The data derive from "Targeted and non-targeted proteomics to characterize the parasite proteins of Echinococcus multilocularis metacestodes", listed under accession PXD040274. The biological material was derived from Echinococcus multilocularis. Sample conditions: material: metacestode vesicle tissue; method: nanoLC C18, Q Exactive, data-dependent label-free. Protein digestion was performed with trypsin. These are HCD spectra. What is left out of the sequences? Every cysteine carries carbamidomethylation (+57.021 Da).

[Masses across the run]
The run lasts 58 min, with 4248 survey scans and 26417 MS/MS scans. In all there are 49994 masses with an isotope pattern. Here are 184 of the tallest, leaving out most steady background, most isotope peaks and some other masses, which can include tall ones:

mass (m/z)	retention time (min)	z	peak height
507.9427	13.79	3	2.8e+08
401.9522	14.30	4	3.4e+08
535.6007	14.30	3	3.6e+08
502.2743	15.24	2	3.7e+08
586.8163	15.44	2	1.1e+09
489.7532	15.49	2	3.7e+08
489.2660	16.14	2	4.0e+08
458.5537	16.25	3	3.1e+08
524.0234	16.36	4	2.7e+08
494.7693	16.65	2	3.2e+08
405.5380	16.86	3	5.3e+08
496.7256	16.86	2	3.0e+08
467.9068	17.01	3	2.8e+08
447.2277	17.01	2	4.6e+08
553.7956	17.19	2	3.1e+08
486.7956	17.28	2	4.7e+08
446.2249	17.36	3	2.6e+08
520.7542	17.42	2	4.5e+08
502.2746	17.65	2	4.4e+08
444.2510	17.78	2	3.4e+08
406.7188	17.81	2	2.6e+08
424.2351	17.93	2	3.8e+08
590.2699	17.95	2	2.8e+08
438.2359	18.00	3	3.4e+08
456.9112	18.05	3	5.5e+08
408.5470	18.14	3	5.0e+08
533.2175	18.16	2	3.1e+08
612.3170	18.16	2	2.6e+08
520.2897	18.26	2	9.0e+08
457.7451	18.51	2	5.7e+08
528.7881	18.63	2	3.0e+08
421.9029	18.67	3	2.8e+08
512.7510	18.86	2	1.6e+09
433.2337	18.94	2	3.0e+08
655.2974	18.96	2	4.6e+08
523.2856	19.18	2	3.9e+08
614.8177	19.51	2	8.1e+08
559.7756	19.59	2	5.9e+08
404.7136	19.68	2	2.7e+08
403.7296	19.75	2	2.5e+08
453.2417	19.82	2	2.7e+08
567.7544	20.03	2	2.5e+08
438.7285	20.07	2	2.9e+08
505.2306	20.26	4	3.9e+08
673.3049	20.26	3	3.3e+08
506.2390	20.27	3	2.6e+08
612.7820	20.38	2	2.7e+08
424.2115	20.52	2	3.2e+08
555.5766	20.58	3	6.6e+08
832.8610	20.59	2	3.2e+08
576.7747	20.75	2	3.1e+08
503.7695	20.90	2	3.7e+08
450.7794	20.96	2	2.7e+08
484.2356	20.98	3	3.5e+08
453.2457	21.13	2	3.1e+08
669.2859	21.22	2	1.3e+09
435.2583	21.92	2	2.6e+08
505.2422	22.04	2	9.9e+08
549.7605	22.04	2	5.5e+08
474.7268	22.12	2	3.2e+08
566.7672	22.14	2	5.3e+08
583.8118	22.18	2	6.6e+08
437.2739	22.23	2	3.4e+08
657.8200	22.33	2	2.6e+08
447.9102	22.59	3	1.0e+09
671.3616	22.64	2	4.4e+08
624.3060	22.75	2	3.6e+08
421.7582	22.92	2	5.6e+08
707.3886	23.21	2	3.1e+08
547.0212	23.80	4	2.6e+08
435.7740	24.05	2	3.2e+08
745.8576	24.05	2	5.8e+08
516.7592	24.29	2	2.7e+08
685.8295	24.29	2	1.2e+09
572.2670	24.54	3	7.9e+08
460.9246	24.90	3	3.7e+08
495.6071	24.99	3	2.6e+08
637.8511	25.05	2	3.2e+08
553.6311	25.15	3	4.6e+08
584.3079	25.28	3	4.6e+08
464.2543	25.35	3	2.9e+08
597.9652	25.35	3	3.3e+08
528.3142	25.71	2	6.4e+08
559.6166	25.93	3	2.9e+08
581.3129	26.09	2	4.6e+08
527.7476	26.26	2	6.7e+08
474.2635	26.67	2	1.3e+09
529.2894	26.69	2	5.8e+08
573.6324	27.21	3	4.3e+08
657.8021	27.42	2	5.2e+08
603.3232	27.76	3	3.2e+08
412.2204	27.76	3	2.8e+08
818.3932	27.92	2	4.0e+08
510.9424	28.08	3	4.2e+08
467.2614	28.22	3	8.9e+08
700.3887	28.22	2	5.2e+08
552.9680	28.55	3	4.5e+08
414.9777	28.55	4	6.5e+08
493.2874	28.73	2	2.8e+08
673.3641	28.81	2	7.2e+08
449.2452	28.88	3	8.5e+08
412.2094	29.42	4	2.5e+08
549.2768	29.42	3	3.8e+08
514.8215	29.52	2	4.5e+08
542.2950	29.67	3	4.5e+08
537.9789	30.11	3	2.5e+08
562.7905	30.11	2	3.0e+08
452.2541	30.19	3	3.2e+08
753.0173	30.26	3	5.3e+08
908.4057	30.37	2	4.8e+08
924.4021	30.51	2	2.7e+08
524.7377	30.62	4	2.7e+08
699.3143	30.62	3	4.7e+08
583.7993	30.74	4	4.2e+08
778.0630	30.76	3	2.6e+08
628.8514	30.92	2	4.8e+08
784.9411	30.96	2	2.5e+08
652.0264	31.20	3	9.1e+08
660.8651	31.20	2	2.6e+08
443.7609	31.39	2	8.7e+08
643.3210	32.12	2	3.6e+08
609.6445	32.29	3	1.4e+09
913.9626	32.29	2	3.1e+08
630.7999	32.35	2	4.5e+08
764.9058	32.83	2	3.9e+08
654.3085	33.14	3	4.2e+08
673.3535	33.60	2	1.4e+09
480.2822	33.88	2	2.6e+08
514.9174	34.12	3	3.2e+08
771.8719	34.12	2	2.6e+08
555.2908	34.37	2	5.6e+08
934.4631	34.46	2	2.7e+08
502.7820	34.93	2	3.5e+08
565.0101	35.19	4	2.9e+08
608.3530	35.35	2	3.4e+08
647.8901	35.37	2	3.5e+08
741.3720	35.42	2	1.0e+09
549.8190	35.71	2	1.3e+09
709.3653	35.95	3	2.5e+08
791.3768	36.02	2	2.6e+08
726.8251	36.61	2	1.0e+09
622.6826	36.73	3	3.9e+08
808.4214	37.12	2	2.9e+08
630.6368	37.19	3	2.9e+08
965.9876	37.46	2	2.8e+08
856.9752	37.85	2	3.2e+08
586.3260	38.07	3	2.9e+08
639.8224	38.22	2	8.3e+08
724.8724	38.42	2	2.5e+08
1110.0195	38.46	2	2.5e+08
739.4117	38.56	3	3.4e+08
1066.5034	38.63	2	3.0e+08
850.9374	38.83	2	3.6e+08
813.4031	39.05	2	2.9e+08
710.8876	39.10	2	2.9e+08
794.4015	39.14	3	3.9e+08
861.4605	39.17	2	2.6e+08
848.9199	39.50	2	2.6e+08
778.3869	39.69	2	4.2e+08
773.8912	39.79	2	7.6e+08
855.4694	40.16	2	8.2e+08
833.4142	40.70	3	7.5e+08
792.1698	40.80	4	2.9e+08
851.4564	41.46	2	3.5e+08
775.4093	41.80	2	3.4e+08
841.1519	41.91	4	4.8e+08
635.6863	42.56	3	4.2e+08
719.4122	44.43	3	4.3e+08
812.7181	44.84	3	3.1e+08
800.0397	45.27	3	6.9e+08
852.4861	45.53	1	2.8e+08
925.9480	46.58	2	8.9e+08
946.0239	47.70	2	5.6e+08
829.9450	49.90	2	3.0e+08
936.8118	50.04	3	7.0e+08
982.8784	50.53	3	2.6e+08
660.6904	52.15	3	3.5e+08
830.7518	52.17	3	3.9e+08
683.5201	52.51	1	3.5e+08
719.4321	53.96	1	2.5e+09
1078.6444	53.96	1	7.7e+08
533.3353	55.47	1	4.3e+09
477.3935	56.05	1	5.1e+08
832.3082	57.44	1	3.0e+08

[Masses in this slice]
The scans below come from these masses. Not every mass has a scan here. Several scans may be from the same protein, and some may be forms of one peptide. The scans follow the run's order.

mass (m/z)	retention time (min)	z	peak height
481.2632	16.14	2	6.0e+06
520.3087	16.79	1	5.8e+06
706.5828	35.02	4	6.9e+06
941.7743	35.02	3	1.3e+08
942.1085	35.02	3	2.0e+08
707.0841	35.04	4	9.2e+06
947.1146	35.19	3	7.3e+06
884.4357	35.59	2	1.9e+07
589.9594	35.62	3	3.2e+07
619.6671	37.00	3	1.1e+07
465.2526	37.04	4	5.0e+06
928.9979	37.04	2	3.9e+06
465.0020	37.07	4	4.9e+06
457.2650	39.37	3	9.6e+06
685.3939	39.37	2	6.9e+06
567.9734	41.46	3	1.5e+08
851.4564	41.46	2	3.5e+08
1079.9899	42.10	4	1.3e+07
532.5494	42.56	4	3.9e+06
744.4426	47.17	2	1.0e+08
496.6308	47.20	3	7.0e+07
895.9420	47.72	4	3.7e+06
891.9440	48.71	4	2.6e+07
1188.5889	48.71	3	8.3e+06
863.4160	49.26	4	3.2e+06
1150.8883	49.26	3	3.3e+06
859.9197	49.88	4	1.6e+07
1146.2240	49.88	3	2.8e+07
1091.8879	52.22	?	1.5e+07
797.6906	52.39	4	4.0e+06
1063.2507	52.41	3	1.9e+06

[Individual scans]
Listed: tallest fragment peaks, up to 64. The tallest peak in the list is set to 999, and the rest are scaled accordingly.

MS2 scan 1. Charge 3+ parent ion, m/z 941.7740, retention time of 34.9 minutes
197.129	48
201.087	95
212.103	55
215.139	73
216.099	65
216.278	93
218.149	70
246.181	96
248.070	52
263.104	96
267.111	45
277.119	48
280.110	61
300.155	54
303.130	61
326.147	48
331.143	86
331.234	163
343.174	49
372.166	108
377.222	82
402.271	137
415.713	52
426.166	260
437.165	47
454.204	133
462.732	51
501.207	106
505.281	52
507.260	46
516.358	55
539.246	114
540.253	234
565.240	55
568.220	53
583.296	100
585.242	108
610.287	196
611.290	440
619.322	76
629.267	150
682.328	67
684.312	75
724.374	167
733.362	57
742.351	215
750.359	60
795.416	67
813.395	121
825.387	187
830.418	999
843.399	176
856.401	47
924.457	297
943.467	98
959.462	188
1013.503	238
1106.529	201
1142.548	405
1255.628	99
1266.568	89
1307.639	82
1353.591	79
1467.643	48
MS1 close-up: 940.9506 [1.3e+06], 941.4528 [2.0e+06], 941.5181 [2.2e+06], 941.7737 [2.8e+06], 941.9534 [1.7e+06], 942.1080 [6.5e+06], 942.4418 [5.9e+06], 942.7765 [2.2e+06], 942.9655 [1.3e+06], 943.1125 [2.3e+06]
Rank 1: AYHEQLTVAEITNSCFEPNNQMVK 99%
Source protein: Tubulin alpha chain (EmuJ_000413200, A0A068Y1I2)
Ion assignments:
830.418  y7
1142.548  b10
924.457  b8-H2O
1013.503  b9
742.351  b6
1106.529  y9
959.462  y8
825.387  b7-H2O
843.399  b7
629.267  b5
454.204  int(PNNQ)
813.395  y7-NH3
585.242  int(PNNQM)
372.166  b3
501.207  b4
1255.628  b11
246.181  y2
201.087  int(AE)
1266.568  y10
377.222  y3
1353.591  y11
619.322  y5
684.312  int(PNNQMV)
215.139  int(LT)
216.099  int(TN)
303.130  int(TNS)
733.362  y6
212.103  int(PN)
300.155  int(VAE)
248.070  int(SC)
505.281  y4
415.713  y7 2+
462.732  b8-H2O 2+
1467.643  y12
197.129  int(LT-H2O)
326.147  int(PNN)
277.119  int(FE)
507.260  b9 2+
267.111  int(HE)

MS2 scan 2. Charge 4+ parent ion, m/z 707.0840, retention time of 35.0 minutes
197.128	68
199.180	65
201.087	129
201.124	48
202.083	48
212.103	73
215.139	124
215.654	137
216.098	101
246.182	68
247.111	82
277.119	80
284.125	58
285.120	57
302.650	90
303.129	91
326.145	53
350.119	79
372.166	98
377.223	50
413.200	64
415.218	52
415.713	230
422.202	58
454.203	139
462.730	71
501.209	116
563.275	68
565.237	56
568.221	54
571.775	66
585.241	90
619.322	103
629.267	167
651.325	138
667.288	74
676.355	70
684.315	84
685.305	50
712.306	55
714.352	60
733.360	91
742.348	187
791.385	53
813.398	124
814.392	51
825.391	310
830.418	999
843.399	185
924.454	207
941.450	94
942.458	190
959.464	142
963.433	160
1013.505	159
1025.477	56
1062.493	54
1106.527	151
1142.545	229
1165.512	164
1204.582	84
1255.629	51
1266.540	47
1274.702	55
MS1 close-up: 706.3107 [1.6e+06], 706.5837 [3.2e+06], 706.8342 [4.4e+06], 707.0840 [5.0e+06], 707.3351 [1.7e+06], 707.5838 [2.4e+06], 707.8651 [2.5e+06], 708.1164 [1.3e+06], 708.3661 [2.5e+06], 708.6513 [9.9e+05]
Rank 1: AYHEQLTVAEITNSCFEPNNQMVK isolated at M+2 98%
Source protein: Tubulin alpha chain (EmuJ_000413200, A0A068Y1I2)
Ion assignments:
830.418  y7
825.391  b7-H2O
415.713  y7 2+
1142.545  b10
924.454  b8-H2O
942.458  b8
742.348  b6
843.399  b7
629.267  b5
1013.505  b9
1106.527  y9
959.464  y8
454.203  int(PNNQ)
201.087  int(AE)
215.139  int(LT)
813.398  y7-NH3
501.209  b4
619.322  y5
216.098  int(TN)
372.166  b3
941.450  y8-H2O
733.360  y6
303.129  int(TNS)
585.241  int(PNNQM)
684.315  int(PNNQMV)
277.119  int(FE)
212.103  int(PN)
462.730  b8-H2O 2+
197.128  int(LT-H2O)
246.182  y2
571.775  b10 2+
413.200  b7-H2O 2+
714.352  a6
422.202  b7 2+
285.120  int(TNS-H2O)
326.145  int(PNN)
415.218  int(AEIT)
1255.629  b11
377.223  y3
202.083  int(NS)
201.124  int(TV)
1266.540  y10

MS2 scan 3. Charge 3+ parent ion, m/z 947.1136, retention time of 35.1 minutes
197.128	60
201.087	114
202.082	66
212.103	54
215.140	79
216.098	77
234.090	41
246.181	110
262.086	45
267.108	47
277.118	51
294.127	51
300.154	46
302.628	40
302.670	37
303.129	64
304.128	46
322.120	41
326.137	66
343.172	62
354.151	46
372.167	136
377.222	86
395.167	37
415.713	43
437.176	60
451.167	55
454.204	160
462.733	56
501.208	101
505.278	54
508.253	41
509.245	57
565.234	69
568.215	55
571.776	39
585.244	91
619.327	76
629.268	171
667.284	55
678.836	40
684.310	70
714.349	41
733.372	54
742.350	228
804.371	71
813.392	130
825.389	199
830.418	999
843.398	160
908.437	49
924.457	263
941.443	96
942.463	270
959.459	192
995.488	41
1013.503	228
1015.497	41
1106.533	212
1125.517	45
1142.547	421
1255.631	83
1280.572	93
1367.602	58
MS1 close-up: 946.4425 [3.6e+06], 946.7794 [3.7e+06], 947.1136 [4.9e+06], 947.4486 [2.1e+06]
Relative to scan 1, this peptide measures about 16.02 Da heavier. Recurring here: scan 1's b9, b10, b11, y2, y3, y4, y5 and y6.
Rank 1: AYHEQLTVAEITNSCFEP(ox)NNQMVK 55%; alternatively AYHEQLTVAEITNSCFEPNNQM(ox)VK 35%
Too few site-determining ions to place the modification firmly.
Source protein: Tubulin alpha chain (EmuJ_000413200, A0A068Y1I2)
Ion assignments (best match):
1142.547  b10
942.463  b8
924.457  b8-H2O
1013.503  b9
742.350  b6
825.389  b7-H2O
629.268  b5
843.398  b7
372.167  b3
201.087  int(AE)
246.181  y2
501.208  b4
377.222  y3
1255.631  b11
215.140  int(LT)
216.098  int(TN)
619.327  y5
202.082  int(NS)
303.129  int(TNS)
197.128  int(LT-H2O)
462.733  b8-H2O 2+
733.372  y6
505.278  y4
277.118  int(FE)
267.108  int(HE)
300.154  int(VAE)
354.151  b3-H2O
1125.517  b10-NH3
508.253  int(HEQL)
995.488  b9-H2O
678.836  b12 2+
571.776  b10 2+
395.167  int(HEQ)

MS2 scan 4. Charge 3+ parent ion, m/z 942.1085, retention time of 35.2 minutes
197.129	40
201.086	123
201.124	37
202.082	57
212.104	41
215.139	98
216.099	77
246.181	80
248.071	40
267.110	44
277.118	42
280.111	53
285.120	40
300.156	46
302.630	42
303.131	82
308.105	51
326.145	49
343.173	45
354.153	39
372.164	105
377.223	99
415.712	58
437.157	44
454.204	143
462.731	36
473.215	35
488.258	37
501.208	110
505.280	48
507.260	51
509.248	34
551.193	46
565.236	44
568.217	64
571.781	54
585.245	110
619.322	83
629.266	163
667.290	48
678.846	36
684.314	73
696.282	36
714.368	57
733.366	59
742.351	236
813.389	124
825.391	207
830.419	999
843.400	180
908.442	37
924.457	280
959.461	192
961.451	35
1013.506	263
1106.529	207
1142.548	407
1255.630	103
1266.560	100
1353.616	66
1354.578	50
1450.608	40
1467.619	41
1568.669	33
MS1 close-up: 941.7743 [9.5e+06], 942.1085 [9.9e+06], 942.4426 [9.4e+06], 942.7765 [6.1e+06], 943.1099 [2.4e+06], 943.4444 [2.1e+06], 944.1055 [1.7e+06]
Rank 1: AYHEQLTVAEITNSCFEPNNQMVK isolated at M+1 99%
Source protein: Tubulin alpha chain (EmuJ_000413200, A0A068Y1I2)
Ion assignments:
830.419  y7
1142.548  b10
924.457  b8-H2O
1013.506  b9
742.351  b6
825.391  b7-H2O
1106.529  y9
959.461  y8
843.400  b7
629.266  b5
454.204  int(PNNQ)
813.389  y7-NH3
201.086  int(AE)
501.208  b4
585.245  int(PNNQM)
372.164  b3
1255.630  b11
1266.560  y10
377.223  y3
215.139  int(LT)
619.322  y5
303.131  int(TNS)
246.181  y2
216.099  int(TN)
684.314  int(PNNQMV)
733.366  y6
415.712  y7 2+
202.082  int(NS)
571.781  b10 2+
280.111  int(CF-CO)
308.105  int(CF)
507.260  b9 2+
326.145  int(PNN)
505.280  y4
300.156  int(VAE)
267.110  int(HE)
277.118  int(FE)
212.104  int(PN)
285.120  int(TNS-H2O)
197.129  int(LT-H2O)
248.071  int(SC)
1450.608  y12-NH3
354.153  b3-H2O
488.258  y4-NH3
201.124  int(TV)
678.846  b12 2+
462.731  b8-H2O 2+
473.215  a4
1568.669  y13

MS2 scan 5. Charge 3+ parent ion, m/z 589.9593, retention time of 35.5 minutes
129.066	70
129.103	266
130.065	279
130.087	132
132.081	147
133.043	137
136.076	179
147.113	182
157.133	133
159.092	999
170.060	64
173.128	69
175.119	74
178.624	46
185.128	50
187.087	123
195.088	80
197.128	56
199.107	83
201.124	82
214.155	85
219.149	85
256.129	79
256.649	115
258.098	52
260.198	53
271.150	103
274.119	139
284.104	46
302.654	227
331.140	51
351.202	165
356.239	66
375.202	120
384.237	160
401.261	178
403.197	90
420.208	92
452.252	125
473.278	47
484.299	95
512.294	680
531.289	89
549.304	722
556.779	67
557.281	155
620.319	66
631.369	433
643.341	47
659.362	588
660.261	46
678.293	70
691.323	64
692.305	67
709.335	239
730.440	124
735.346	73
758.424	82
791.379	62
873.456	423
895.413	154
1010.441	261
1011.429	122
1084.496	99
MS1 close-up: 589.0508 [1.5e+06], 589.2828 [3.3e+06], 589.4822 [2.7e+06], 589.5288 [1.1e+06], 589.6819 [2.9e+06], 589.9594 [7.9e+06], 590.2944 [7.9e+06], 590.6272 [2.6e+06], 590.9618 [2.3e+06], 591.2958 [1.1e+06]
Rank 1: RNIQFVDWCPTGFK 99%
Source protein: Tubulin alpha chain (EmuJ_000413200, A0A068Y1I2)
Ion assignments:
159.092  imm(W)
549.304  y5
512.294  b4
659.362  b5
631.369  a5
873.456  b7
129.103  y1-H2O
1010.441  y8
709.335  y6
147.113  y1
351.202  y3
384.237  b3
895.413  y7
133.043  imm(C(cam))
130.087  y1-NH3
452.252  y4
730.440  a6
375.202  int(QFV)
256.649  b4 2+
271.150  b2
484.299  a4
403.197  int(PTGF)
531.289  y5-H2O
199.107  int(PT)
758.424  b6
256.129  int(PTG)
692.305  y6-NH3
356.239  a3
691.323  y6-H2O

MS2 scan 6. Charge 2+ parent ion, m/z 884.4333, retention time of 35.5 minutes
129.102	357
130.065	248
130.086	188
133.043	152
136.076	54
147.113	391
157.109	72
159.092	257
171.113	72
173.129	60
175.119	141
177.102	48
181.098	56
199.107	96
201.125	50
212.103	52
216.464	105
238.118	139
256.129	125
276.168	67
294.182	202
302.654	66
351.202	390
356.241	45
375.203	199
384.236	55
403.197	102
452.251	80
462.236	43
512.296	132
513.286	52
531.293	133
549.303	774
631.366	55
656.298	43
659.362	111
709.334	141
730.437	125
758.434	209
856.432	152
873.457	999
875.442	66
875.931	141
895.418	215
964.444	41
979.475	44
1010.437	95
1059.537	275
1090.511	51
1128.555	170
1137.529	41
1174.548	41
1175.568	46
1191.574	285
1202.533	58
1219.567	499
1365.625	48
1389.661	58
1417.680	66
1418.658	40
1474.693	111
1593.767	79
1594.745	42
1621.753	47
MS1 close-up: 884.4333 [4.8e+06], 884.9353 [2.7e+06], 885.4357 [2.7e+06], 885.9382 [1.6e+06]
The same neutral mass as scan 5, in a different charge state and at about the same time. Shared peaks include scan 5's b7, y1, y3, y4, y5, y6, y7 and y8.
Rank 1: RNIQFVDWCPTGFK 99%
Source protein: Tubulin alpha chain (EmuJ_000413200, A0A068Y1I2)
Ion assignments:
873.457  b7
549.303  y5
1219.567  b9
147.113  y1
351.202  y3
129.102  y1-H2O
1191.574  a9
1059.537  b8
159.092  imm(W)
895.418  y7
758.434  b6
294.182  y2
375.203  int(QFV)
130.086  y1-NH3
133.043  imm(C(cam))
856.432  b7-NH3
709.334  y6
875.931  precursor-NH3 2+
238.118  int(PTG-H2O)
531.293  y5-H2O
512.296  b4
256.129  int(PTG)
730.437  a6
659.362  b5
1474.693  b12
403.197  int(PTGF)
199.107  int(PT)
1010.437  y8
452.251  y4
1593.767  a13
171.113  int(PT-CO)
1417.680  b11
1202.533  b9-NH3
181.098  int(PT-H2O)
631.366  a5
384.236  b3
1621.753  b13
356.241  a3
1594.745  y13-NH3

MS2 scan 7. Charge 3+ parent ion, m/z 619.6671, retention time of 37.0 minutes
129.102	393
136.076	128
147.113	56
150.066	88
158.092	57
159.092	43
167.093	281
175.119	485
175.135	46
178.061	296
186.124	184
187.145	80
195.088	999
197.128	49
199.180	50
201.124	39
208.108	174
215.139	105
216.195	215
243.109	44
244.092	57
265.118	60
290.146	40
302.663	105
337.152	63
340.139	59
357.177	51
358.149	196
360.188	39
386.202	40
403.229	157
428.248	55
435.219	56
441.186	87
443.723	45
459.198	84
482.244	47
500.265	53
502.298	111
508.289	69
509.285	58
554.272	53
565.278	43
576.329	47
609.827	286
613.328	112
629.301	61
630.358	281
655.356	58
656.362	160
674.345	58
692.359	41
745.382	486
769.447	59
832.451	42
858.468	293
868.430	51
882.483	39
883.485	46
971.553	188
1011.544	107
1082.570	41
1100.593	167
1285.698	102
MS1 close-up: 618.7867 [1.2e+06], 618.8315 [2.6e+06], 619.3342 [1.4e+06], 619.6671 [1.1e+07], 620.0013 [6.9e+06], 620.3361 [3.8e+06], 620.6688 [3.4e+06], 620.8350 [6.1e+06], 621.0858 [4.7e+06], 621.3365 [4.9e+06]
Rank 1: GHYTIGKELIDQVLDR 99%
Source protein: Tubulin alpha chain (EmuJ_000413200, A0A068Y1I2)
Ion assignments:
195.088  b2
745.382  y6
175.119  y1
858.468  y7
167.093  a2
630.358  y5
358.149  b3
971.553  y8
186.124  int(GK)
1100.593  y9
403.229  y3
136.076  imm(Y)
613.328  y5-NH3
502.298  y4
215.139  int(TI)
1285.698  y11
441.186  b4-H2O
459.198  b4
187.145  int(TI-CO)
629.301  b6
265.118  int(YT)
340.139  b3-H2O
244.092  int(DQ)
158.092  y1-NH3
435.219  int(YTIG)
428.248  int(IGKE)
554.272  b5-H2O
500.265  b9 2+
357.177  int(IDQ)
868.430  b8-H2O
197.128  int(TI-H2O)
443.723  b8 2+
1082.570  y9-H2O
290.146  y2
386.202  y3-NH3

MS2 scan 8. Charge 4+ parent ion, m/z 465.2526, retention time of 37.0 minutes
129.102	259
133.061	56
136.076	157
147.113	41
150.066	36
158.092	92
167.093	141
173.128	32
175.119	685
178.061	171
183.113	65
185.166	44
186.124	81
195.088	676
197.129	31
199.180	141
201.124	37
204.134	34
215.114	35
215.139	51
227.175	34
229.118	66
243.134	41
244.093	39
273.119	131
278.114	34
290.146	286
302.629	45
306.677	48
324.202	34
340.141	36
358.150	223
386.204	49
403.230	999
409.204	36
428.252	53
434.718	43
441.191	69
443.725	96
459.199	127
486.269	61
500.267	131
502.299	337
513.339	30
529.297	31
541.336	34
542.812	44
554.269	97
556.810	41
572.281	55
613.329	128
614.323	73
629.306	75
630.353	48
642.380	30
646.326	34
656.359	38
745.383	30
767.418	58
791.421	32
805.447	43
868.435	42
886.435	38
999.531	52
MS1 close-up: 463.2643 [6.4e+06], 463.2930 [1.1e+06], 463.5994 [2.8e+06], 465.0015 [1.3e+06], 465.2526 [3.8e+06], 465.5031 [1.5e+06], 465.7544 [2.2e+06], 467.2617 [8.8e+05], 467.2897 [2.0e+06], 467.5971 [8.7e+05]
Rank 1: GHYTIGKELIDQVLDR isolated at M+1 99%
Source protein: Tubulin alpha chain (EmuJ_000413200, A0A068Y1I2)
Ion assignments:
403.230  y3
175.119  y1
195.088  b2
502.299  y4
290.146  y2
358.150  b3
136.076  imm(Y)
167.093  a2
199.180  int(LI-CO)
273.119  y2-NH3
500.267  b9 2+
613.329  y5-NH3
459.199  b4
554.269  b5-H2O
443.725  b8 2+
158.092  y1-NH3
186.124  int(GK)
629.306  b6
614.323  b11 2+
441.191  b4-H2O
229.118  int(ID)
572.281  b5
428.252  int(IGKE)
999.531  b9
215.139  int(TI)
386.204  y3-NH3
630.353  y5
306.677  y5-H2O 2+
434.718  b8-H2O 2+
868.435  b8-H2O
556.810  b10 2+
243.134  int(EL)
244.093  int(DQ)
886.435  b8
201.124  int(ID-CO)
340.141  b3-H2O
227.175  int(LI)
197.129  int(TI-H2O)
745.383  y6

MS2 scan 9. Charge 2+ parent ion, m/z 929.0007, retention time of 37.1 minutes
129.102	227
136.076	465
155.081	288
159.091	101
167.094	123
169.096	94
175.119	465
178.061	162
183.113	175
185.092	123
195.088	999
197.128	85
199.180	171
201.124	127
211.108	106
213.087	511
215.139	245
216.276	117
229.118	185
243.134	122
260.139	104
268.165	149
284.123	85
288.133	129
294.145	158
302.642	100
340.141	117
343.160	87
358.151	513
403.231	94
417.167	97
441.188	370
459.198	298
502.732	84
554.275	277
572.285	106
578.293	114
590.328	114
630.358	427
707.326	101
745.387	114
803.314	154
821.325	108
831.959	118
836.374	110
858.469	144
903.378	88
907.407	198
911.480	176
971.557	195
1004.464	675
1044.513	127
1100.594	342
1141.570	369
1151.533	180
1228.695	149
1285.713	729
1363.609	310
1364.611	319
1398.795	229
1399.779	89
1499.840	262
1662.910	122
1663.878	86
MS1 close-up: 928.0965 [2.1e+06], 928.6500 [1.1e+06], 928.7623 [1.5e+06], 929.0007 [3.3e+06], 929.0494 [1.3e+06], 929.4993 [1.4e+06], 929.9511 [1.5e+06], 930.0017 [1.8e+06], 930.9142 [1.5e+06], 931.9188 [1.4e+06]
The same neutral mass as scan 7, in a different charge state and at about the same time. The peaks in common include that scan's y1, y3, y5, y6, y7, y8, y9 and y11.
Rank 1: GHYTIGKELIDQVLDR 99%
Source protein: Tubulin alpha chain (EmuJ_000413200, A0A068Y1I2)
Ion assignments:
195.088  b2
1285.713  y11
358.151  b3
175.119  y1
136.076  imm(Y)
630.358  y5
441.188  b4-H2O
1100.594  y9
459.198  b4
554.275  b5-H2O
1499.840  y13
215.139  int(TI)
1398.795  y12
971.557  y8
229.118  int(ID)
1228.695  y10
858.469  y7
201.124  int(ID-CO)
167.094  a2
243.134  int(EL)
1662.910  y14
831.959  y14 2+
340.141  b3-H2O
745.387  y6
572.285  b5
403.231  y3
343.160  int(DQV)
197.128  int(TI-H2O)

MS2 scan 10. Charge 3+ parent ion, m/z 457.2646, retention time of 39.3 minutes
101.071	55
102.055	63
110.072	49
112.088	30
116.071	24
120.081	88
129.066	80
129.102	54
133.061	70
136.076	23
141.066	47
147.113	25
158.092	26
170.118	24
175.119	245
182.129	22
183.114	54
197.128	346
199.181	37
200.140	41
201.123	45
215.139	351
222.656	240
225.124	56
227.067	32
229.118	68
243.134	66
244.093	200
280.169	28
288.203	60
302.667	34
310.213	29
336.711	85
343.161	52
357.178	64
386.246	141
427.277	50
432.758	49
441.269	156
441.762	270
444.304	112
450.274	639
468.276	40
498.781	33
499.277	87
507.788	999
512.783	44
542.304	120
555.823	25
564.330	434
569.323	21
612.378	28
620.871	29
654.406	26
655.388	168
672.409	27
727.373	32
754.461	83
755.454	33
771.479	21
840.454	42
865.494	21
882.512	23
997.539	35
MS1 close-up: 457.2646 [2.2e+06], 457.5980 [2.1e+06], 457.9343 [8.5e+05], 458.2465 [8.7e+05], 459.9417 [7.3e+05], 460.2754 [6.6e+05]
Rank 1: ELIDQVLDRIR 99%
Source protein: Tubulin alpha chain (EmuJ_000413200, A0A068Y1I2)
Ion assignments:
507.788  y8 2+
450.274  y7 2+
564.330  y9 2+
215.139  a2
441.762  y7-NH3 2+
175.119  y1
222.656  y3 2+
244.093  int(DQ)
655.388  y5-NH3
441.269  y7-H2O 2+
386.246  y6 2+
542.304  y4-NH3
444.304  y3
499.277  y8-NH3 2+
336.711  y5 2+
754.461  y6-NH3
229.118  int(ID)
243.134  b2
357.178  int(IDQ)
102.055  a1
288.203  y2
225.124  b2-H2O
101.071  imm(Q)
343.161  int(DQV)
427.277  y3-NH3
201.123  int(ID-CO)
997.539  y8-NH3
498.781  y8-H2O 2+
112.088  imm(R-NH3)
620.871  y10 2+
280.169  y4 2+
672.409  y5
654.406  y5-H2O
158.092  y1-NH3
882.512  y7-NH3
771.479  y6

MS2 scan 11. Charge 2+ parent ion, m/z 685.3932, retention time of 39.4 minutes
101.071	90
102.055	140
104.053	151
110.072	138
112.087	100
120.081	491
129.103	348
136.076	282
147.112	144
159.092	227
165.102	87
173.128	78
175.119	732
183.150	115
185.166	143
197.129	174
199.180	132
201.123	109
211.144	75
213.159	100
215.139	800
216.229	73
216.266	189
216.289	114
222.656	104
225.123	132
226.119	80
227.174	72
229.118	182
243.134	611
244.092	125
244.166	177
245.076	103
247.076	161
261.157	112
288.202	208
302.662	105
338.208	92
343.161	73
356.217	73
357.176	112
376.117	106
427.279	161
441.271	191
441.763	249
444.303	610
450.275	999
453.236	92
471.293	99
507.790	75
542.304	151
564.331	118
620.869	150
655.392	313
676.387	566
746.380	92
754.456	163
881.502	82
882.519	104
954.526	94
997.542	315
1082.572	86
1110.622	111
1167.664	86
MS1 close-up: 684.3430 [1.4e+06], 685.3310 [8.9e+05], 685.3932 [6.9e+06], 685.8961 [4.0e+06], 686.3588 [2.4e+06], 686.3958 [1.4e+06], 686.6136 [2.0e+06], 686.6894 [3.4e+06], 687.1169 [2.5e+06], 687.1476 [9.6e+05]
Same neutral mass as scan 10, at another charge and at about the same time. Recurring here: that scan's b2, y1, y2, y3, y7 2+, y8 2+, y9 2+ and y10 2+.
Rank 1: ELIDQVLDRIR 99%
Source protein: Tubulin alpha chain (EmuJ_000413200, A0A068Y1I2)
Ion assignments:
450.275  y7 2+
215.139  a2
175.119  y1
243.134  b2
444.303  y3
676.387  precursor-H2O 2+
997.542  y8-NH3
655.392  y5-NH3
441.763  y7-NH3 2+
288.202  y2
441.271  y7-H2O 2+
229.118  int(ID)
754.456  y6-NH3
427.279  y3-NH3
542.304  y4-NH3
620.869  y10 2+
185.166  int(VL-CO)
102.055  a1
225.123  b2-H2O
199.180  int(LI-CO)
244.092  int(DQ)
564.331  y9 2+
357.176  int(IDQ)
1110.622  y9-NH3
201.123  int(ID-CO)
882.519  y7-NH3
213.159  int(VL)
112.087  imm(R-NH3)
338.208  b3-H2O
453.236  b4-H2O
101.071  imm(Q)
1082.572  b9
507.790  y8 2+
356.217  b3
343.161  int(DQV)
227.174  int(LI)

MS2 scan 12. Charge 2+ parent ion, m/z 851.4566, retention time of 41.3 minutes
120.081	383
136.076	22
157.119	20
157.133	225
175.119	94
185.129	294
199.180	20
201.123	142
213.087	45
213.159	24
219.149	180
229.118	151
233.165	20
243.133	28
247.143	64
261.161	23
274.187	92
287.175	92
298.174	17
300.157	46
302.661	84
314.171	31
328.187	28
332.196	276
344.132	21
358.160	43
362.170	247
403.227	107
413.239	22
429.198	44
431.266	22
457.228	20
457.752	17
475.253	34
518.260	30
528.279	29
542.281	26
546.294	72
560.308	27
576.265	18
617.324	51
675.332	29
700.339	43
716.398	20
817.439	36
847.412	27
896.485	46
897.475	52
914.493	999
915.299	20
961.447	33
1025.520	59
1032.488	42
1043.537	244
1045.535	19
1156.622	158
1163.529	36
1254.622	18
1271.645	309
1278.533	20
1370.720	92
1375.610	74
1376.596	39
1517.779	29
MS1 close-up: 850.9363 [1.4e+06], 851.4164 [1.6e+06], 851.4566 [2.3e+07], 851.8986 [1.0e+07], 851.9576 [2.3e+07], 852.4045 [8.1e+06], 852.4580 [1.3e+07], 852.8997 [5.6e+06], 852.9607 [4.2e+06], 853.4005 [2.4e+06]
Rank 1: AIFVDLEPTVVDEVR 99%
Source protein: Tubulin alpha chain (EmuJ_000413200, A0A068Y1I2)
Ion assignments:
914.493  y8
120.081  imm(F)
1271.645  y11
185.129  b2
332.196  b3
362.170  int(FVD)
1043.537  y9
157.133  a2
219.149  int(FV-CO)
1156.622  y10
201.123  int(TV)
403.227  y3
175.119  y1
1370.720  y12
274.187  y2
546.294  b5
247.143  int(FV)
1025.520  y9-H2O
897.475  y8-NH3
617.324  y5
896.485  y8-H2O
358.160  int(DLE)
817.439  y7
475.253  int(IFVD)
314.171  int(VVD)
518.260  y4
528.279  b5-H2O
1517.779  y13
243.133  int(LE)
261.161  int(IF)
431.266  b4
716.398  y6
457.228  int(VDLE)
233.165  int(IF-CO)
1254.622  y11-NH3
457.752  y8 2+
298.174  int(PTV)
Likely co-fragmented peptide: DLVPDMANFYAQYR, 2+, precursor 851.90. Ions: b2 229.118, b3 328.187, y5 700.339, y6 847.412, y7 961.447, y8 1032.488, y9 1163.529, y11 1375.610

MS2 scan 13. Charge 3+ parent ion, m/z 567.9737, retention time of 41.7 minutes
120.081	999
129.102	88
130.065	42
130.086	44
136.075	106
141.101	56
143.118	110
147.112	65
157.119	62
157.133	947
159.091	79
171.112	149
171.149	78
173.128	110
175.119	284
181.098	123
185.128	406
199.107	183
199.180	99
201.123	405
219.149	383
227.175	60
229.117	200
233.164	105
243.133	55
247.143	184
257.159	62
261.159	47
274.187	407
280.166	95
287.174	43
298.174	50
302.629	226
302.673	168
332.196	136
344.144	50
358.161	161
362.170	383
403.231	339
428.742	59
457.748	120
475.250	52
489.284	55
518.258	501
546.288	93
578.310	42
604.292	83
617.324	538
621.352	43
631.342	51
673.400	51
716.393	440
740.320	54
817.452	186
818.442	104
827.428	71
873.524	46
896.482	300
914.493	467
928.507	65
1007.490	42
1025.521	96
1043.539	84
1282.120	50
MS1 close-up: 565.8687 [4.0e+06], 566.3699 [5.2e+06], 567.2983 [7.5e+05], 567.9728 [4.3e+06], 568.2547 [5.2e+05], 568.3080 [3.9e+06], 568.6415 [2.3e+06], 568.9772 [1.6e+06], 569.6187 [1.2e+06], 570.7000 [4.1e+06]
The same neutral mass as scan 12, in a different charge state and at about the same time. Recurring here: scan 12's y2, y3, y4, y5, y6, y8, y8 2+ and y9.
Rank 1: AIFVDLEPTVVDEVR 99%
Source protein: Tubulin alpha chain (EmuJ_000413200, A0A068Y1I2)
Ion assignments:
120.081  imm(F)
157.133  a2
617.324  y5
518.258  y4
914.493  y8
716.393  y6
274.187  y2
185.128  b2
201.123  int(TV)
219.149  int(FV-CO)
362.170  int(FVD)
403.231  y3
896.482  y8-H2O
175.119  y1
229.117  int(DL)
247.143  int(FV)
199.107  int(PT)
358.161  int(DLE)
171.112  int(PT-CO)
332.196  b3
181.098  int(PT-H2O)
457.748  y8 2+
173.128  int(TV-CO)
233.164  int(IF-CO)
1025.521  y9-H2O
280.166  int(PTV-H2O)
546.288  b5
1043.539  y9
257.159  y2-NH3
243.133  int(LE)
298.174  int(PTV)
344.144  int(VDE)
261.159  int(IF)

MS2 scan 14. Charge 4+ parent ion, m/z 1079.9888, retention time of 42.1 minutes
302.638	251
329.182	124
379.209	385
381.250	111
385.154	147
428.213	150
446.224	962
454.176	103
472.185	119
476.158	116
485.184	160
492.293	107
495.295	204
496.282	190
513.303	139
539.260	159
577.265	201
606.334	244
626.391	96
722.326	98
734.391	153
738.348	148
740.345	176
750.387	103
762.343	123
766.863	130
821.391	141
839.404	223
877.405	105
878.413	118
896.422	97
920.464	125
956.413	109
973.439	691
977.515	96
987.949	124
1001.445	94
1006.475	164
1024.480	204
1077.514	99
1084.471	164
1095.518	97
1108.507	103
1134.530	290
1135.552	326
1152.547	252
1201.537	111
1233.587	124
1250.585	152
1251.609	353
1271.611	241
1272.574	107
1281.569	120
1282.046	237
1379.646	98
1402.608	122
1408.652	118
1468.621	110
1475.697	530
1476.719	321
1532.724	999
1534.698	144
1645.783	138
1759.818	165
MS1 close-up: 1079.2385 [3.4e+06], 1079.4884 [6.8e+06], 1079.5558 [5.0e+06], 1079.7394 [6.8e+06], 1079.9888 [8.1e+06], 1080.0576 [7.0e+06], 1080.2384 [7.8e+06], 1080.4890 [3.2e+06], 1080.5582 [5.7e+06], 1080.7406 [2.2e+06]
Rank 1: ECISIHVGQAGVQMGNACWELYCLEHGIQPNGQMPSDK isolated at M+3 60%; alternatively ECISIHVGQAGVQMGN(deam)ACWELYCLEHGIQPNGQMPSDK isolated at M+2 25%; alternatively something else 15%
Either deamidation, or the instrument picked a heavier isotope.
Source protein: Tubulin alpha chain (EmuJ_000413200, A0A068Y1I2)
Ion assignments (best match):
446.224  y4
973.439  y9
1251.609  b12
1134.530  b11-H2O
1152.547  b11
1271.611  y12
839.404  b7
1024.480  b9
577.265  y5
740.345  b6
1006.475  b9-H2O
1084.471  y10-NH3
539.260  b10-H2O 2+
428.213  y4-H2O
385.154  b3-H2O
821.391  b7-H2O
1233.587  b12-H2O
762.343  y7
1402.608  y24 2+
1281.569  y21 2+
472.185  b4-H2O
1408.652  y13
878.413  b8-H2O
476.158  int(CWE)
1201.537  y20 2+
956.413  y9-NH3
1272.574  y21-H2O 2+
1108.507  y19 2+
1077.514  b10-H2O
722.326  b6-H2O
1095.518  b10
896.422  b8

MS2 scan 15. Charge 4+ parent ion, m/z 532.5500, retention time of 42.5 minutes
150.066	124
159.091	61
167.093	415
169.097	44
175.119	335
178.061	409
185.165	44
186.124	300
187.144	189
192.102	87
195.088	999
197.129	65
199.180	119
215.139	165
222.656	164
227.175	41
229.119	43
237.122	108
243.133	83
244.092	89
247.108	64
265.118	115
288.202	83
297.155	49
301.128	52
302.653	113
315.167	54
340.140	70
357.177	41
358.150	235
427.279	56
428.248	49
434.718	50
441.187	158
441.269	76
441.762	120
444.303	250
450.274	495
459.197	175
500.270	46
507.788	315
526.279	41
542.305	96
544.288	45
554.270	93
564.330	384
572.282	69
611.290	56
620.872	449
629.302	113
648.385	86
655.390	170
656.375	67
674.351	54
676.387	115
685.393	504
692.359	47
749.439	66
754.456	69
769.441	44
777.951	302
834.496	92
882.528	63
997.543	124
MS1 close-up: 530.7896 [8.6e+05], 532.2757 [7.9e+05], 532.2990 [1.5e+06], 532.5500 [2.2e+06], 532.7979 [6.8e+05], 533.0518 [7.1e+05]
Rank 1: GHYTIGKELIDQVLDRIR isolated at M+1 99%
Source protein: Tubulin alpha chain (EmuJ_000413200, A0A068Y1I2)
Ion assignments:
195.088  b2
685.393  y11 2+
450.274  y7 2+
620.872  y10 2+
167.093  a2
564.330  y9 2+
175.119  y1
507.788  y8 2+
777.951  y13 2+
186.124  int(GK)
444.303  y3
358.150  b3
187.144  int(TI-CO)
459.197  b4
655.390  y5-NH3
215.139  int(TI)
222.656  y3 2+
441.187  b4-H2O
997.543  y8-NH3
441.762  y7-NH3 2+
199.180  int(LI-CO)
676.387  y11-H2O 2+
265.118  int(YT)
629.302  b6
237.122  int(YT-CO)
542.305  y4-NH3
554.270  b5-H2O
834.496  y14 2+
244.092  int(DQ)
243.133  int(EL)
288.202  y2
441.269  y7-H2O 2+
340.140  b3-H2O
572.282  b5
754.456  y6-NH3
749.439  y12 2+
197.129  int(TI-H2O)
247.108  int(YT-H2O)
427.279  y3-NH3
611.290  b6-H2O
315.167  int(GKE)
301.128  int(HY)
434.718  b8-H2O 2+
297.155  int(GKE-H2O)
428.248  int(IGKE)
500.270  b9 2+
544.288  a5
769.441  y13-NH3 2+
229.119  int(ID)
227.175  int(LI)
357.177  int(IDQ)

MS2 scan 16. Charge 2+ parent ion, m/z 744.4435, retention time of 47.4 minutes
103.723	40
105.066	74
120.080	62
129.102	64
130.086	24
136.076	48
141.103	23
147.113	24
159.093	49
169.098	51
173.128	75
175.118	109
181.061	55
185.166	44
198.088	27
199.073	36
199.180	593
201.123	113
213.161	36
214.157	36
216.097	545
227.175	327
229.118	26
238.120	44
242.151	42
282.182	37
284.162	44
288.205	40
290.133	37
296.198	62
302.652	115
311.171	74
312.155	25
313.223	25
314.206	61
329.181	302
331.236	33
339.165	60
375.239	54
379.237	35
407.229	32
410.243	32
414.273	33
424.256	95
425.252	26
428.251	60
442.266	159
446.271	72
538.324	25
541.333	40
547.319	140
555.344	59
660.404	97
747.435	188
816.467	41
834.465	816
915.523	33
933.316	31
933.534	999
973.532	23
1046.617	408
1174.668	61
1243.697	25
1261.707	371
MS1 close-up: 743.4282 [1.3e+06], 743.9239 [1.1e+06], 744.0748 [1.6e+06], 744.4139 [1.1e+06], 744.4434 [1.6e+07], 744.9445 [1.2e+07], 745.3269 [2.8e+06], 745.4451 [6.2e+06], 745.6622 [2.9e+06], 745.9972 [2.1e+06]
Rank 1: LISQIVSSITASLR 99%
Source protein: Tubulin alpha chain (EmuJ_000413200, A0A068Y1I2)
Ion assignments:
933.534  y9
834.465  y8
199.180  a2
216.097  int(SQ)
1046.617  y10
1261.707  y12
227.175  b2
329.181  int(ISQ)
747.435  y7
442.266  b4
547.319  y5
201.123  int(IS)
175.118  y1
660.404  y6
424.256  b4-H2O
173.128  int(IS-CO)
311.171  int(ISQ-H2O)
446.271  y4
296.198  b3-H2O
314.206  b3
1174.668  y11
428.251  int(SQIV)
555.344  b5
185.166  int(IV-CO)
242.151  int(QI)
288.205  y2
213.161  int(IV)
414.273  a4
915.523  y9-H2O
198.088  int(SQ-H2O)
1243.697  y12-H2O
538.324  b5-NH3

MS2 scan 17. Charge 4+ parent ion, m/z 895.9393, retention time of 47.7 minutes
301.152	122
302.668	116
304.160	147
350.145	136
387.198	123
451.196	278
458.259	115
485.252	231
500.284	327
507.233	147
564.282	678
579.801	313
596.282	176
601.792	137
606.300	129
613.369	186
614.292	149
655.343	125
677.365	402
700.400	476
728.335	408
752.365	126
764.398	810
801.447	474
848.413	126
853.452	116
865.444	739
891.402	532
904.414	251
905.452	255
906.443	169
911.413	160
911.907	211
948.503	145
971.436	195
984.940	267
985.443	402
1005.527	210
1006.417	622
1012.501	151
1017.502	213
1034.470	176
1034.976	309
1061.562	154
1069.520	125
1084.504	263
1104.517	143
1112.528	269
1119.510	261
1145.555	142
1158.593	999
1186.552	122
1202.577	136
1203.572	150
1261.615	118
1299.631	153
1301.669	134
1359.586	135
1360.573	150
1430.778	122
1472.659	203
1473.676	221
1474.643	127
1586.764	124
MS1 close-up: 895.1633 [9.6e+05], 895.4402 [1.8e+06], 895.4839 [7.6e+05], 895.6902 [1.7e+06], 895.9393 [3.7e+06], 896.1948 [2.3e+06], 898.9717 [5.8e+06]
Rank 1: KLTDQCTGLQGFLLFHSFGGGTGSGFTSLLM(ox)ER isolated at M+2 90%
Source protein: Tubulin alpha chain (EmuJ_000413200, A0A068Y1I2)
Ion assignments:
764.398  y6
865.444  y7
564.282  y4
700.400  y6-CH4SO
801.447  y7-CH4SO
728.335  b6-H2O
677.365  y5
500.284  y4-CH4SO
451.196  y3
905.452  b26 3+
904.414  b8
485.252  int(LFHS)
1017.502  b9
1005.527  y9-CH4SO
613.369  y5-CH4SO
1012.501  y8
1203.572  b23-NH3 2+
304.160  y2
1145.555  b10
601.792  b11 2+
1202.577  b11
848.413  y7-NH3
1069.520  y9
387.198  y3-CH4SO
458.259  b4

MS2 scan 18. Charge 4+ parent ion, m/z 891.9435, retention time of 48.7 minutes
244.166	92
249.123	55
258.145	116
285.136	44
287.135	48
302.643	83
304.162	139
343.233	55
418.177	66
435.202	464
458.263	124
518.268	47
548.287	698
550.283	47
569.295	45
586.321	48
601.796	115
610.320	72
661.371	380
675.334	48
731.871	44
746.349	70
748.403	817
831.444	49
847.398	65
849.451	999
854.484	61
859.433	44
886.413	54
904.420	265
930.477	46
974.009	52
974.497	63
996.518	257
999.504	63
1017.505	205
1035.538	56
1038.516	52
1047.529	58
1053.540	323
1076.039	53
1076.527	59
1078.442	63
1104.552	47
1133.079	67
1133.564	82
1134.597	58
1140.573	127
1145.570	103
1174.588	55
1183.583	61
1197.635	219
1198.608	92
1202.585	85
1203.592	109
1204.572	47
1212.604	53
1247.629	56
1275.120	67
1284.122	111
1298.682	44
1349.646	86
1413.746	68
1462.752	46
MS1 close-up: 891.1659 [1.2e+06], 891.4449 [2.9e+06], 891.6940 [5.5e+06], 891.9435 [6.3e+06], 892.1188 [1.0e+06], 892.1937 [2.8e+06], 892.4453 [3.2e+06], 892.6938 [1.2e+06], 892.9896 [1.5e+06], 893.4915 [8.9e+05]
Rank 1: KLTDQCTGLQGFLLFHSFGGGTGSGFTSLLMER isolated at M+2 99%
Source protein: Tubulin alpha chain (EmuJ_000413200, A0A068Y1I2)
Ion assignments:
849.451  y7
748.403  y6
548.287  y4
435.202  y3
661.371  y5
1053.540  y9
904.420  b8
996.518  y8
1017.505  b9
304.162  y2
1140.573  y10
458.263  b4
601.796  b11 2+
1284.122  b25 2+
1203.592  b23-NH3 2+
1145.570  b10
1349.646  b12
1202.585  b11
746.349  b6
1275.120  b25-H2O 2+
418.177  y3-NH3
847.398  b7
1183.583  b22 2+
1047.529  b18 2+
1035.538  y9-H2O
249.123  int(FT)
343.233  b3
1174.588  b22-H2O 2+
886.413  b8-H2O
1076.039  b19 2+
1038.516  b18-H2O 2+
831.444  y7-H2O
287.135  y2-NH3
586.321  b5
675.334  b12 2+
518.268  y9-H2O 2+
1104.552  b20 2+
930.477  b16 2+
569.295  b5-NH3
285.136  int(FH)
731.871  b13 2+

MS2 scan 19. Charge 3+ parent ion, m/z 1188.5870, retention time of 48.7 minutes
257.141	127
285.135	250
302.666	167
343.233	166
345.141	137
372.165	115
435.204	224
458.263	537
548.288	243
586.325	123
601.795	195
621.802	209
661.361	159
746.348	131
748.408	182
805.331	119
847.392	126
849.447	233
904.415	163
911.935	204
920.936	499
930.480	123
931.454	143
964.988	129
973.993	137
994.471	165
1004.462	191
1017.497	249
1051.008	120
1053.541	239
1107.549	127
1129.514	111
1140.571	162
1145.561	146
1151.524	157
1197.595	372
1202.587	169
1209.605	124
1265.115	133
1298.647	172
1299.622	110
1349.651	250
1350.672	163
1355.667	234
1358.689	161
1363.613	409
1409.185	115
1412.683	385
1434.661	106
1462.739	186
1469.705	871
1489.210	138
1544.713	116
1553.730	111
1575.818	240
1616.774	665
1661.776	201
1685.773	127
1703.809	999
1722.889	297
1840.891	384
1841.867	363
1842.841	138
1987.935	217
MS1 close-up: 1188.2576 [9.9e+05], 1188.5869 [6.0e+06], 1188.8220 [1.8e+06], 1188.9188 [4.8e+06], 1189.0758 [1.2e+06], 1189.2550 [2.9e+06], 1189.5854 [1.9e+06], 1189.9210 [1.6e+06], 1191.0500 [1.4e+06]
Rank 1: KLTDQCTGLQGFLLFHSFGGGTGSGFTSLLMER isolated at M+1 99%
Source protein: Tubulin alpha chain (EmuJ_000413200, A0A068Y1I2)
Ion assignments:
1703.809  y17
1469.705  y15
1616.774  y16
458.263  b4
920.936  y18 2+
1412.683  y14
1840.891  y18
1197.595  y11
1722.889  b15
285.135  int(FH)
1349.651  b12
1017.497  b9
548.288  y4
1575.818  b14
1053.541  y9
1355.667  y13
849.447  y7
435.204  y3
1987.935  y19
911.935  y18-H2O 2+
601.795  b11 2+
1462.739  b13
748.408  y6
1298.647  y12
1202.587  b11
343.233  b3
994.471  y19 2+
904.415  b8
1140.571  y10
1358.689  y26 2+
661.361  y5
1145.561  b10
1489.210  y28 2+
973.993  b17 2+
345.141  int(TDQ)
1265.115  y24-NH3 2+
746.348  b6
964.988  b17-H2O 2+
257.141  int(FH-CO)
1107.549  y21 2+
1685.773  y17-H2O
847.392  b7
1209.605  y23 2+
586.325  b5
930.480  b16 2+
1051.008  y20 2+
1544.713  y29-NH3 2+
1409.185  y27 2+
372.165  int(FHS)

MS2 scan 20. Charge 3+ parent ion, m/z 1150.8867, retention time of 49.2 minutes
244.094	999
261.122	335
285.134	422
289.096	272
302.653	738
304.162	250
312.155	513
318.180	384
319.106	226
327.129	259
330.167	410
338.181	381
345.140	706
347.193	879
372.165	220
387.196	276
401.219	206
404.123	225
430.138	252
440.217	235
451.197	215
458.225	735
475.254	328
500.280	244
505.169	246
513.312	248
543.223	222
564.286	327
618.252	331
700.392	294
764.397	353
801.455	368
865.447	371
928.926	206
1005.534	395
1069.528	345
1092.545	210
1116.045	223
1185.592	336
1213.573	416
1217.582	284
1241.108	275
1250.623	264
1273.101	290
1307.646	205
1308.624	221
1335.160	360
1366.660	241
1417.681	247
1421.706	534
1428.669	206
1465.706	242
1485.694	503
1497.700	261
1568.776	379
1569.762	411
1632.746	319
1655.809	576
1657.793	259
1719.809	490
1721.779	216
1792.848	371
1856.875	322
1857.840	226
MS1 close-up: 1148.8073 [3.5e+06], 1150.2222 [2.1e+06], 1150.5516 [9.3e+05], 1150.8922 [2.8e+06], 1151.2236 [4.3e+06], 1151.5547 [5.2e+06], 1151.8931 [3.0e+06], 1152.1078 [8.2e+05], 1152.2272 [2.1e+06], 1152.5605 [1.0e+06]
Rank 1: LTDQCTGLQGFLLFHSFGGGTGSGFTSLLM(ox)ER 99%
Source protein: Tubulin alpha chain (EmuJ_000413200, A0A068Y1I2)
Ion assignments:
458.225  b4
345.140  int(TDQ)
1655.809  y17-CH4SO
1421.706  y15-CH4SO
312.155  b3-H2O
1485.694  y15
1719.809  y17
1213.573  y11
330.167  b3
1005.534  y9-CH4SO
318.180  int(GFL)
1568.776  y16-CH4SO
865.447  y7
1792.848  y18-CH4SO
764.397  y6
1069.528  y9
1185.592  y23-CH4SO 2+
618.252  b5
564.286  y4
1856.875  y18
1632.746  y16
1273.101  y24-NH3 2+
1217.582  y23 2+
387.196  y3-CH4SO
327.129  int(TDQ-H2O)
304.162  y2
505.169  int(TDQC)
500.280  y4-CH4SO
1366.660  y26 2+
440.217  b4-H2O
319.106  int(CTG)
404.123  int(DQC)
372.165  int(FHS)
451.197  y3
928.926  y18 2+
1428.669  y14

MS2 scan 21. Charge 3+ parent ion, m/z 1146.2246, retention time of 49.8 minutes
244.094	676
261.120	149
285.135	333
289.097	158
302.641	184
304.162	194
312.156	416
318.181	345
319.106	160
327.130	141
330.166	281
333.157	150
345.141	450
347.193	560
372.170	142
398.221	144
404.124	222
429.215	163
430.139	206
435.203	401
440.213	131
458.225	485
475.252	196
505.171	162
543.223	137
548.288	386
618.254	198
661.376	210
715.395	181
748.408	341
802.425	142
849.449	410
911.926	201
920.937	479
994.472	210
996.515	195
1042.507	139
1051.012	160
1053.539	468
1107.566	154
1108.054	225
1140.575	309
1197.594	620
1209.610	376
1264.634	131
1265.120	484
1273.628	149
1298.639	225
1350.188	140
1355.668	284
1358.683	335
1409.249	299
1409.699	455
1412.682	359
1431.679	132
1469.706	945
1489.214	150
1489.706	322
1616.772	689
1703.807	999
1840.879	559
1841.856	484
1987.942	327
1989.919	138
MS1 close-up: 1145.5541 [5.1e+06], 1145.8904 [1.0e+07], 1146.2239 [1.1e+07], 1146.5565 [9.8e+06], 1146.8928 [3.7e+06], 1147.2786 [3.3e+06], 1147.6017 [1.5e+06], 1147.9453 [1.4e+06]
Rank 1: LTDQCTGLQGFLLFHSFGGGTGSGFTSLLMER isolated at M+2 99%
Source protein: Tubulin alpha chain (EmuJ_000413200, A0A068Y1I2)
Ion assignments:
1703.807  y17
1469.706  y15
1616.772  y16
244.094  int(DQ)
1197.594  y11
1840.879  y18
458.225  b4
1265.120  y24-NH3 2+
920.937  y18 2+
1053.539  y9
345.141  int(TDQ)
312.156  b3-H2O
849.449  y7
435.203  y3
548.288  y4
1209.610  y23 2+
1412.682  y14
318.181  int(GFL)
748.408  y6
1358.683  y26 2+
285.135  int(FH)
1987.942  y19
1489.706  y28 2+ isotope
1140.575  y10
1355.668  y13
330.166  b3
1298.639  y12
404.124  int(DQC)
994.472  y19 2+
661.376  y5
911.926  y18-H2O 2+
618.254  b5
996.515  y8
304.162  y2
505.171  int(TDQC)
319.106  int(CTG)
1051.012  y20 2+
289.097  int(QC)
1107.566  y21 2+
1489.214  y28 2+
333.157  int(QGF)
1273.628  y24 2+
398.221  int(LFH)
372.170  int(FHS)
327.130  int(TDQ-H2O)
1042.507  y20-NH3 2+
440.213  b4-H2O
1264.634  y24-H2O 2+

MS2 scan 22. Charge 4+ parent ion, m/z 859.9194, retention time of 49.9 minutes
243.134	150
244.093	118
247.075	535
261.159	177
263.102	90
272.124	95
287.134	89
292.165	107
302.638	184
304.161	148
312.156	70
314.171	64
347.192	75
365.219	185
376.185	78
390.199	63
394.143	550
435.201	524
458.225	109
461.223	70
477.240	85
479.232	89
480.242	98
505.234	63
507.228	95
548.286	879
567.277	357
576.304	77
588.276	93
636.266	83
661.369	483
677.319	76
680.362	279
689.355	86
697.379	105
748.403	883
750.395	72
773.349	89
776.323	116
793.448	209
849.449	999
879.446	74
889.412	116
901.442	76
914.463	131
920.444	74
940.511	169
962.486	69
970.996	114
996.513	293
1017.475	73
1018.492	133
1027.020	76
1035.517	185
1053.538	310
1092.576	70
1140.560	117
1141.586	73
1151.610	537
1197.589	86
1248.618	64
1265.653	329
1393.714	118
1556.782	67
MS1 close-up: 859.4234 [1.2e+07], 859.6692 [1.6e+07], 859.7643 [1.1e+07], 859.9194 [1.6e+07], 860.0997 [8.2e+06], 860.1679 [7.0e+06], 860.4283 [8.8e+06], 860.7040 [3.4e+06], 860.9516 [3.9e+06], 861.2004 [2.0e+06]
Rank 1: LTDQCTGLQGFLLFHSFGGGTGSGFTSLLMER isolated at M+2 90%
Source protein: Tubulin alpha chain (EmuJ_000413200, A0A068Y1I2)
Ion assignments:
849.449  y7
748.403  y6
548.286  y4
435.201  y3
661.369  y5
1053.538  y9
996.513  y8
1035.517  y9-H2O
261.159  int(FL)
304.161  y2
244.093  int(DQ)
1140.560  y10
776.323  b7
889.412  b8
458.225  b4
287.134  y2-NH3
1197.589  y11
1017.475  b9
312.156  b3-H2O

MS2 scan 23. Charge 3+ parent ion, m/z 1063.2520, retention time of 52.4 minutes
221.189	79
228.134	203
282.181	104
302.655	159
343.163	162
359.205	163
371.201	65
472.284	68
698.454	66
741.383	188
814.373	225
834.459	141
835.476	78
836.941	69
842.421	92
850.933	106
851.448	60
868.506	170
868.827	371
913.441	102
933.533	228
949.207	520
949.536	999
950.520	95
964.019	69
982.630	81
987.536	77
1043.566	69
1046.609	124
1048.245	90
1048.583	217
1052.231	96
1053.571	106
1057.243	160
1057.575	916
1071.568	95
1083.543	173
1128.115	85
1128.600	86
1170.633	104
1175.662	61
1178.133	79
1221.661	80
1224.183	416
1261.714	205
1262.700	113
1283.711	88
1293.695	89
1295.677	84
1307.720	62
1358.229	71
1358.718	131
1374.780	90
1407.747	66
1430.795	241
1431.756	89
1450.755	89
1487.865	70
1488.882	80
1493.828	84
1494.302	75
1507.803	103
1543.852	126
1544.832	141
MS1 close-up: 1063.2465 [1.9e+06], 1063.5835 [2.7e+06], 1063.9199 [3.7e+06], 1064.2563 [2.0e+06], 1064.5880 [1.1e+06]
Compared with scan 16, the neutral mass is about 1699.86 Da heavier. Shared peaks include that scan's y8, y9, y10 and y12.
Rank 1: NLDIERPTYTNLNRLISQIVSSITASLR 90%
Source protein: Tubulin alpha chain (EmuJ_000413200, A0A068Y1I2)
Ion assignments:
1057.575  precursor-NH3 3+
1224.183  y22 2+
933.533  y9
1261.714  y12
228.134  b2
741.383  b6
343.163  b3
1057.243  precursor-H2O 3+
834.459  y8
1046.609  y10
850.933  b14 2+
1071.568  b18 2+
842.421  b14-NH3 2+
1374.780  y13
1450.755  b26 2+
1128.115  b19 2+
987.536  y26 3+
1358.229  y24-NH3 2+
1487.865  y14
964.019  b16 2+
371.201  b6 2+
1175.662  y21 2+

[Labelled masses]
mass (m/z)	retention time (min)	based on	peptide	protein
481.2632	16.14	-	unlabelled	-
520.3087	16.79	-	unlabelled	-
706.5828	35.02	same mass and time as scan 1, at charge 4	AYHEQLTVAEITNSCFEPNNQMVK	Tubulin alpha chain (A0A068Y1I2)
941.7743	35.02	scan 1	AYHEQLTVAEITNSCFEPNNQMVK	Tubulin alpha chain (A0A068Y1I2)
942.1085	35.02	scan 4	AYHEQLTVAEITNSCFEPNNQMVK isolated at M+1	Tubulin alpha chain (A0A068Y1I2)
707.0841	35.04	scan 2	AYHEQLTVAEITNSCFEPNNQMVK isolated at M+2	Tubulin alpha chain (A0A068Y1I2)
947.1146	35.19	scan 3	AYHEQLTVAEITNSCFEP(ox)NNQMVK (site uncertain)	Tubulin alpha chain (A0A068Y1I2)
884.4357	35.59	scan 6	RNIQFVDWCPTGFK	Tubulin alpha chain (A0A068Y1I2)
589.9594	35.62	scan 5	RNIQFVDWCPTGFK	Tubulin alpha chain (A0A068Y1I2)
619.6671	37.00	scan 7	GHYTIGKELIDQVLDR	Tubulin alpha chain (A0A068Y1I2)
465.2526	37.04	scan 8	GHYTIGKELIDQVLDR isolated at M+1	Tubulin alpha chain (A0A068Y1I2)
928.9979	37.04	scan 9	GHYTIGKELIDQVLDR	Tubulin alpha chain (A0A068Y1I2)
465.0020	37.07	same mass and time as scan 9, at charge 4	GHYTIGKELIDQVLDR	Tubulin alpha chain (A0A068Y1I2)
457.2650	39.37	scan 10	ELIDQVLDRIR	Tubulin alpha chain (A0A068Y1I2)
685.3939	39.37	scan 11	ELIDQVLDRIR	Tubulin alpha chain (A0A068Y1I2)
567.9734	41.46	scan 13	AIFVDLEPTVVDEVR	Tubulin alpha chain (A0A068Y1I2)
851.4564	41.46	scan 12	AIFVDLEPTVVDEVR	Tubulin alpha chain (A0A068Y1I2)
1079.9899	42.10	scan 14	ECISIHVGQAGVQMGNACWELYCLEHGIQPNGQMPSDK isolated at M+3 (uncertain)	Tubulin alpha chain (A0A068Y1I2)
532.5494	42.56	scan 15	GHYTIGKELIDQVLDRIR isolated at M+1	Tubulin alpha chain (A0A068Y1I2)
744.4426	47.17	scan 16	LISQIVSSITASLR	Tubulin alpha chain (A0A068Y1I2)
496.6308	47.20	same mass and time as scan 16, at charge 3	LISQIVSSITASLR	Tubulin alpha chain (A0A068Y1I2)
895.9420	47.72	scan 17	KLTDQCTGLQGFLLFHSFGGGTGSGFTSLLM(ox)ER isolated at M+2	Tubulin alpha chain (A0A068Y1I2)
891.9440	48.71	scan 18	KLTDQCTGLQGFLLFHSFGGGTGSGFTSLLMER isolated at M+2	Tubulin alpha chain (A0A068Y1I2)
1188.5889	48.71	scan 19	KLTDQCTGLQGFLLFHSFGGGTGSGFTSLLMER isolated at M+1	Tubulin alpha chain (A0A068Y1I2)
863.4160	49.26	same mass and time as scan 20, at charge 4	LTDQCTGLQGFLLFHSFGGGTGSGFTSLLM(ox)ER	Tubulin alpha chain (A0A068Y1I2)
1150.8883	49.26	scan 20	LTDQCTGLQGFLLFHSFGGGTGSGFTSLLM(ox)ER	Tubulin alpha chain (A0A068Y1I2)
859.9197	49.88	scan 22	LTDQCTGLQGFLLFHSFGGGTGSGFTSLLMER isolated at M+2	Tubulin alpha chain (A0A068Y1I2)
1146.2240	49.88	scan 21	LTDQCTGLQGFLLFHSFGGGTGSGFTSLLMER isolated at M+2	Tubulin alpha chain (A0A068Y1I2)
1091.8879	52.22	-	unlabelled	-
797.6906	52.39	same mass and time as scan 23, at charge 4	NLDIERPTYTNLNRLISQIVSSITASLR	Tubulin alpha chain (A0A068Y1I2)
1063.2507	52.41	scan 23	NLDIERPTYTNLNRLISQIVSSITASLR	Tubulin alpha chain (A0A068Y1I2)

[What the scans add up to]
- Scans 1, 2, 3, 4, 5, 6, 7, 8, 9, 10, 11, 12, 13, 14, 15, 16, 17, 18, 19, 20, 21, 22 and 23: 11 peptides of Tubulin alpha chain (EmuJ_000413200, A0A068Y1I2). These scans cover residues 4-41, 66-80, 107-157, 217-244, 282-305 and 340-353 of its 451 residues.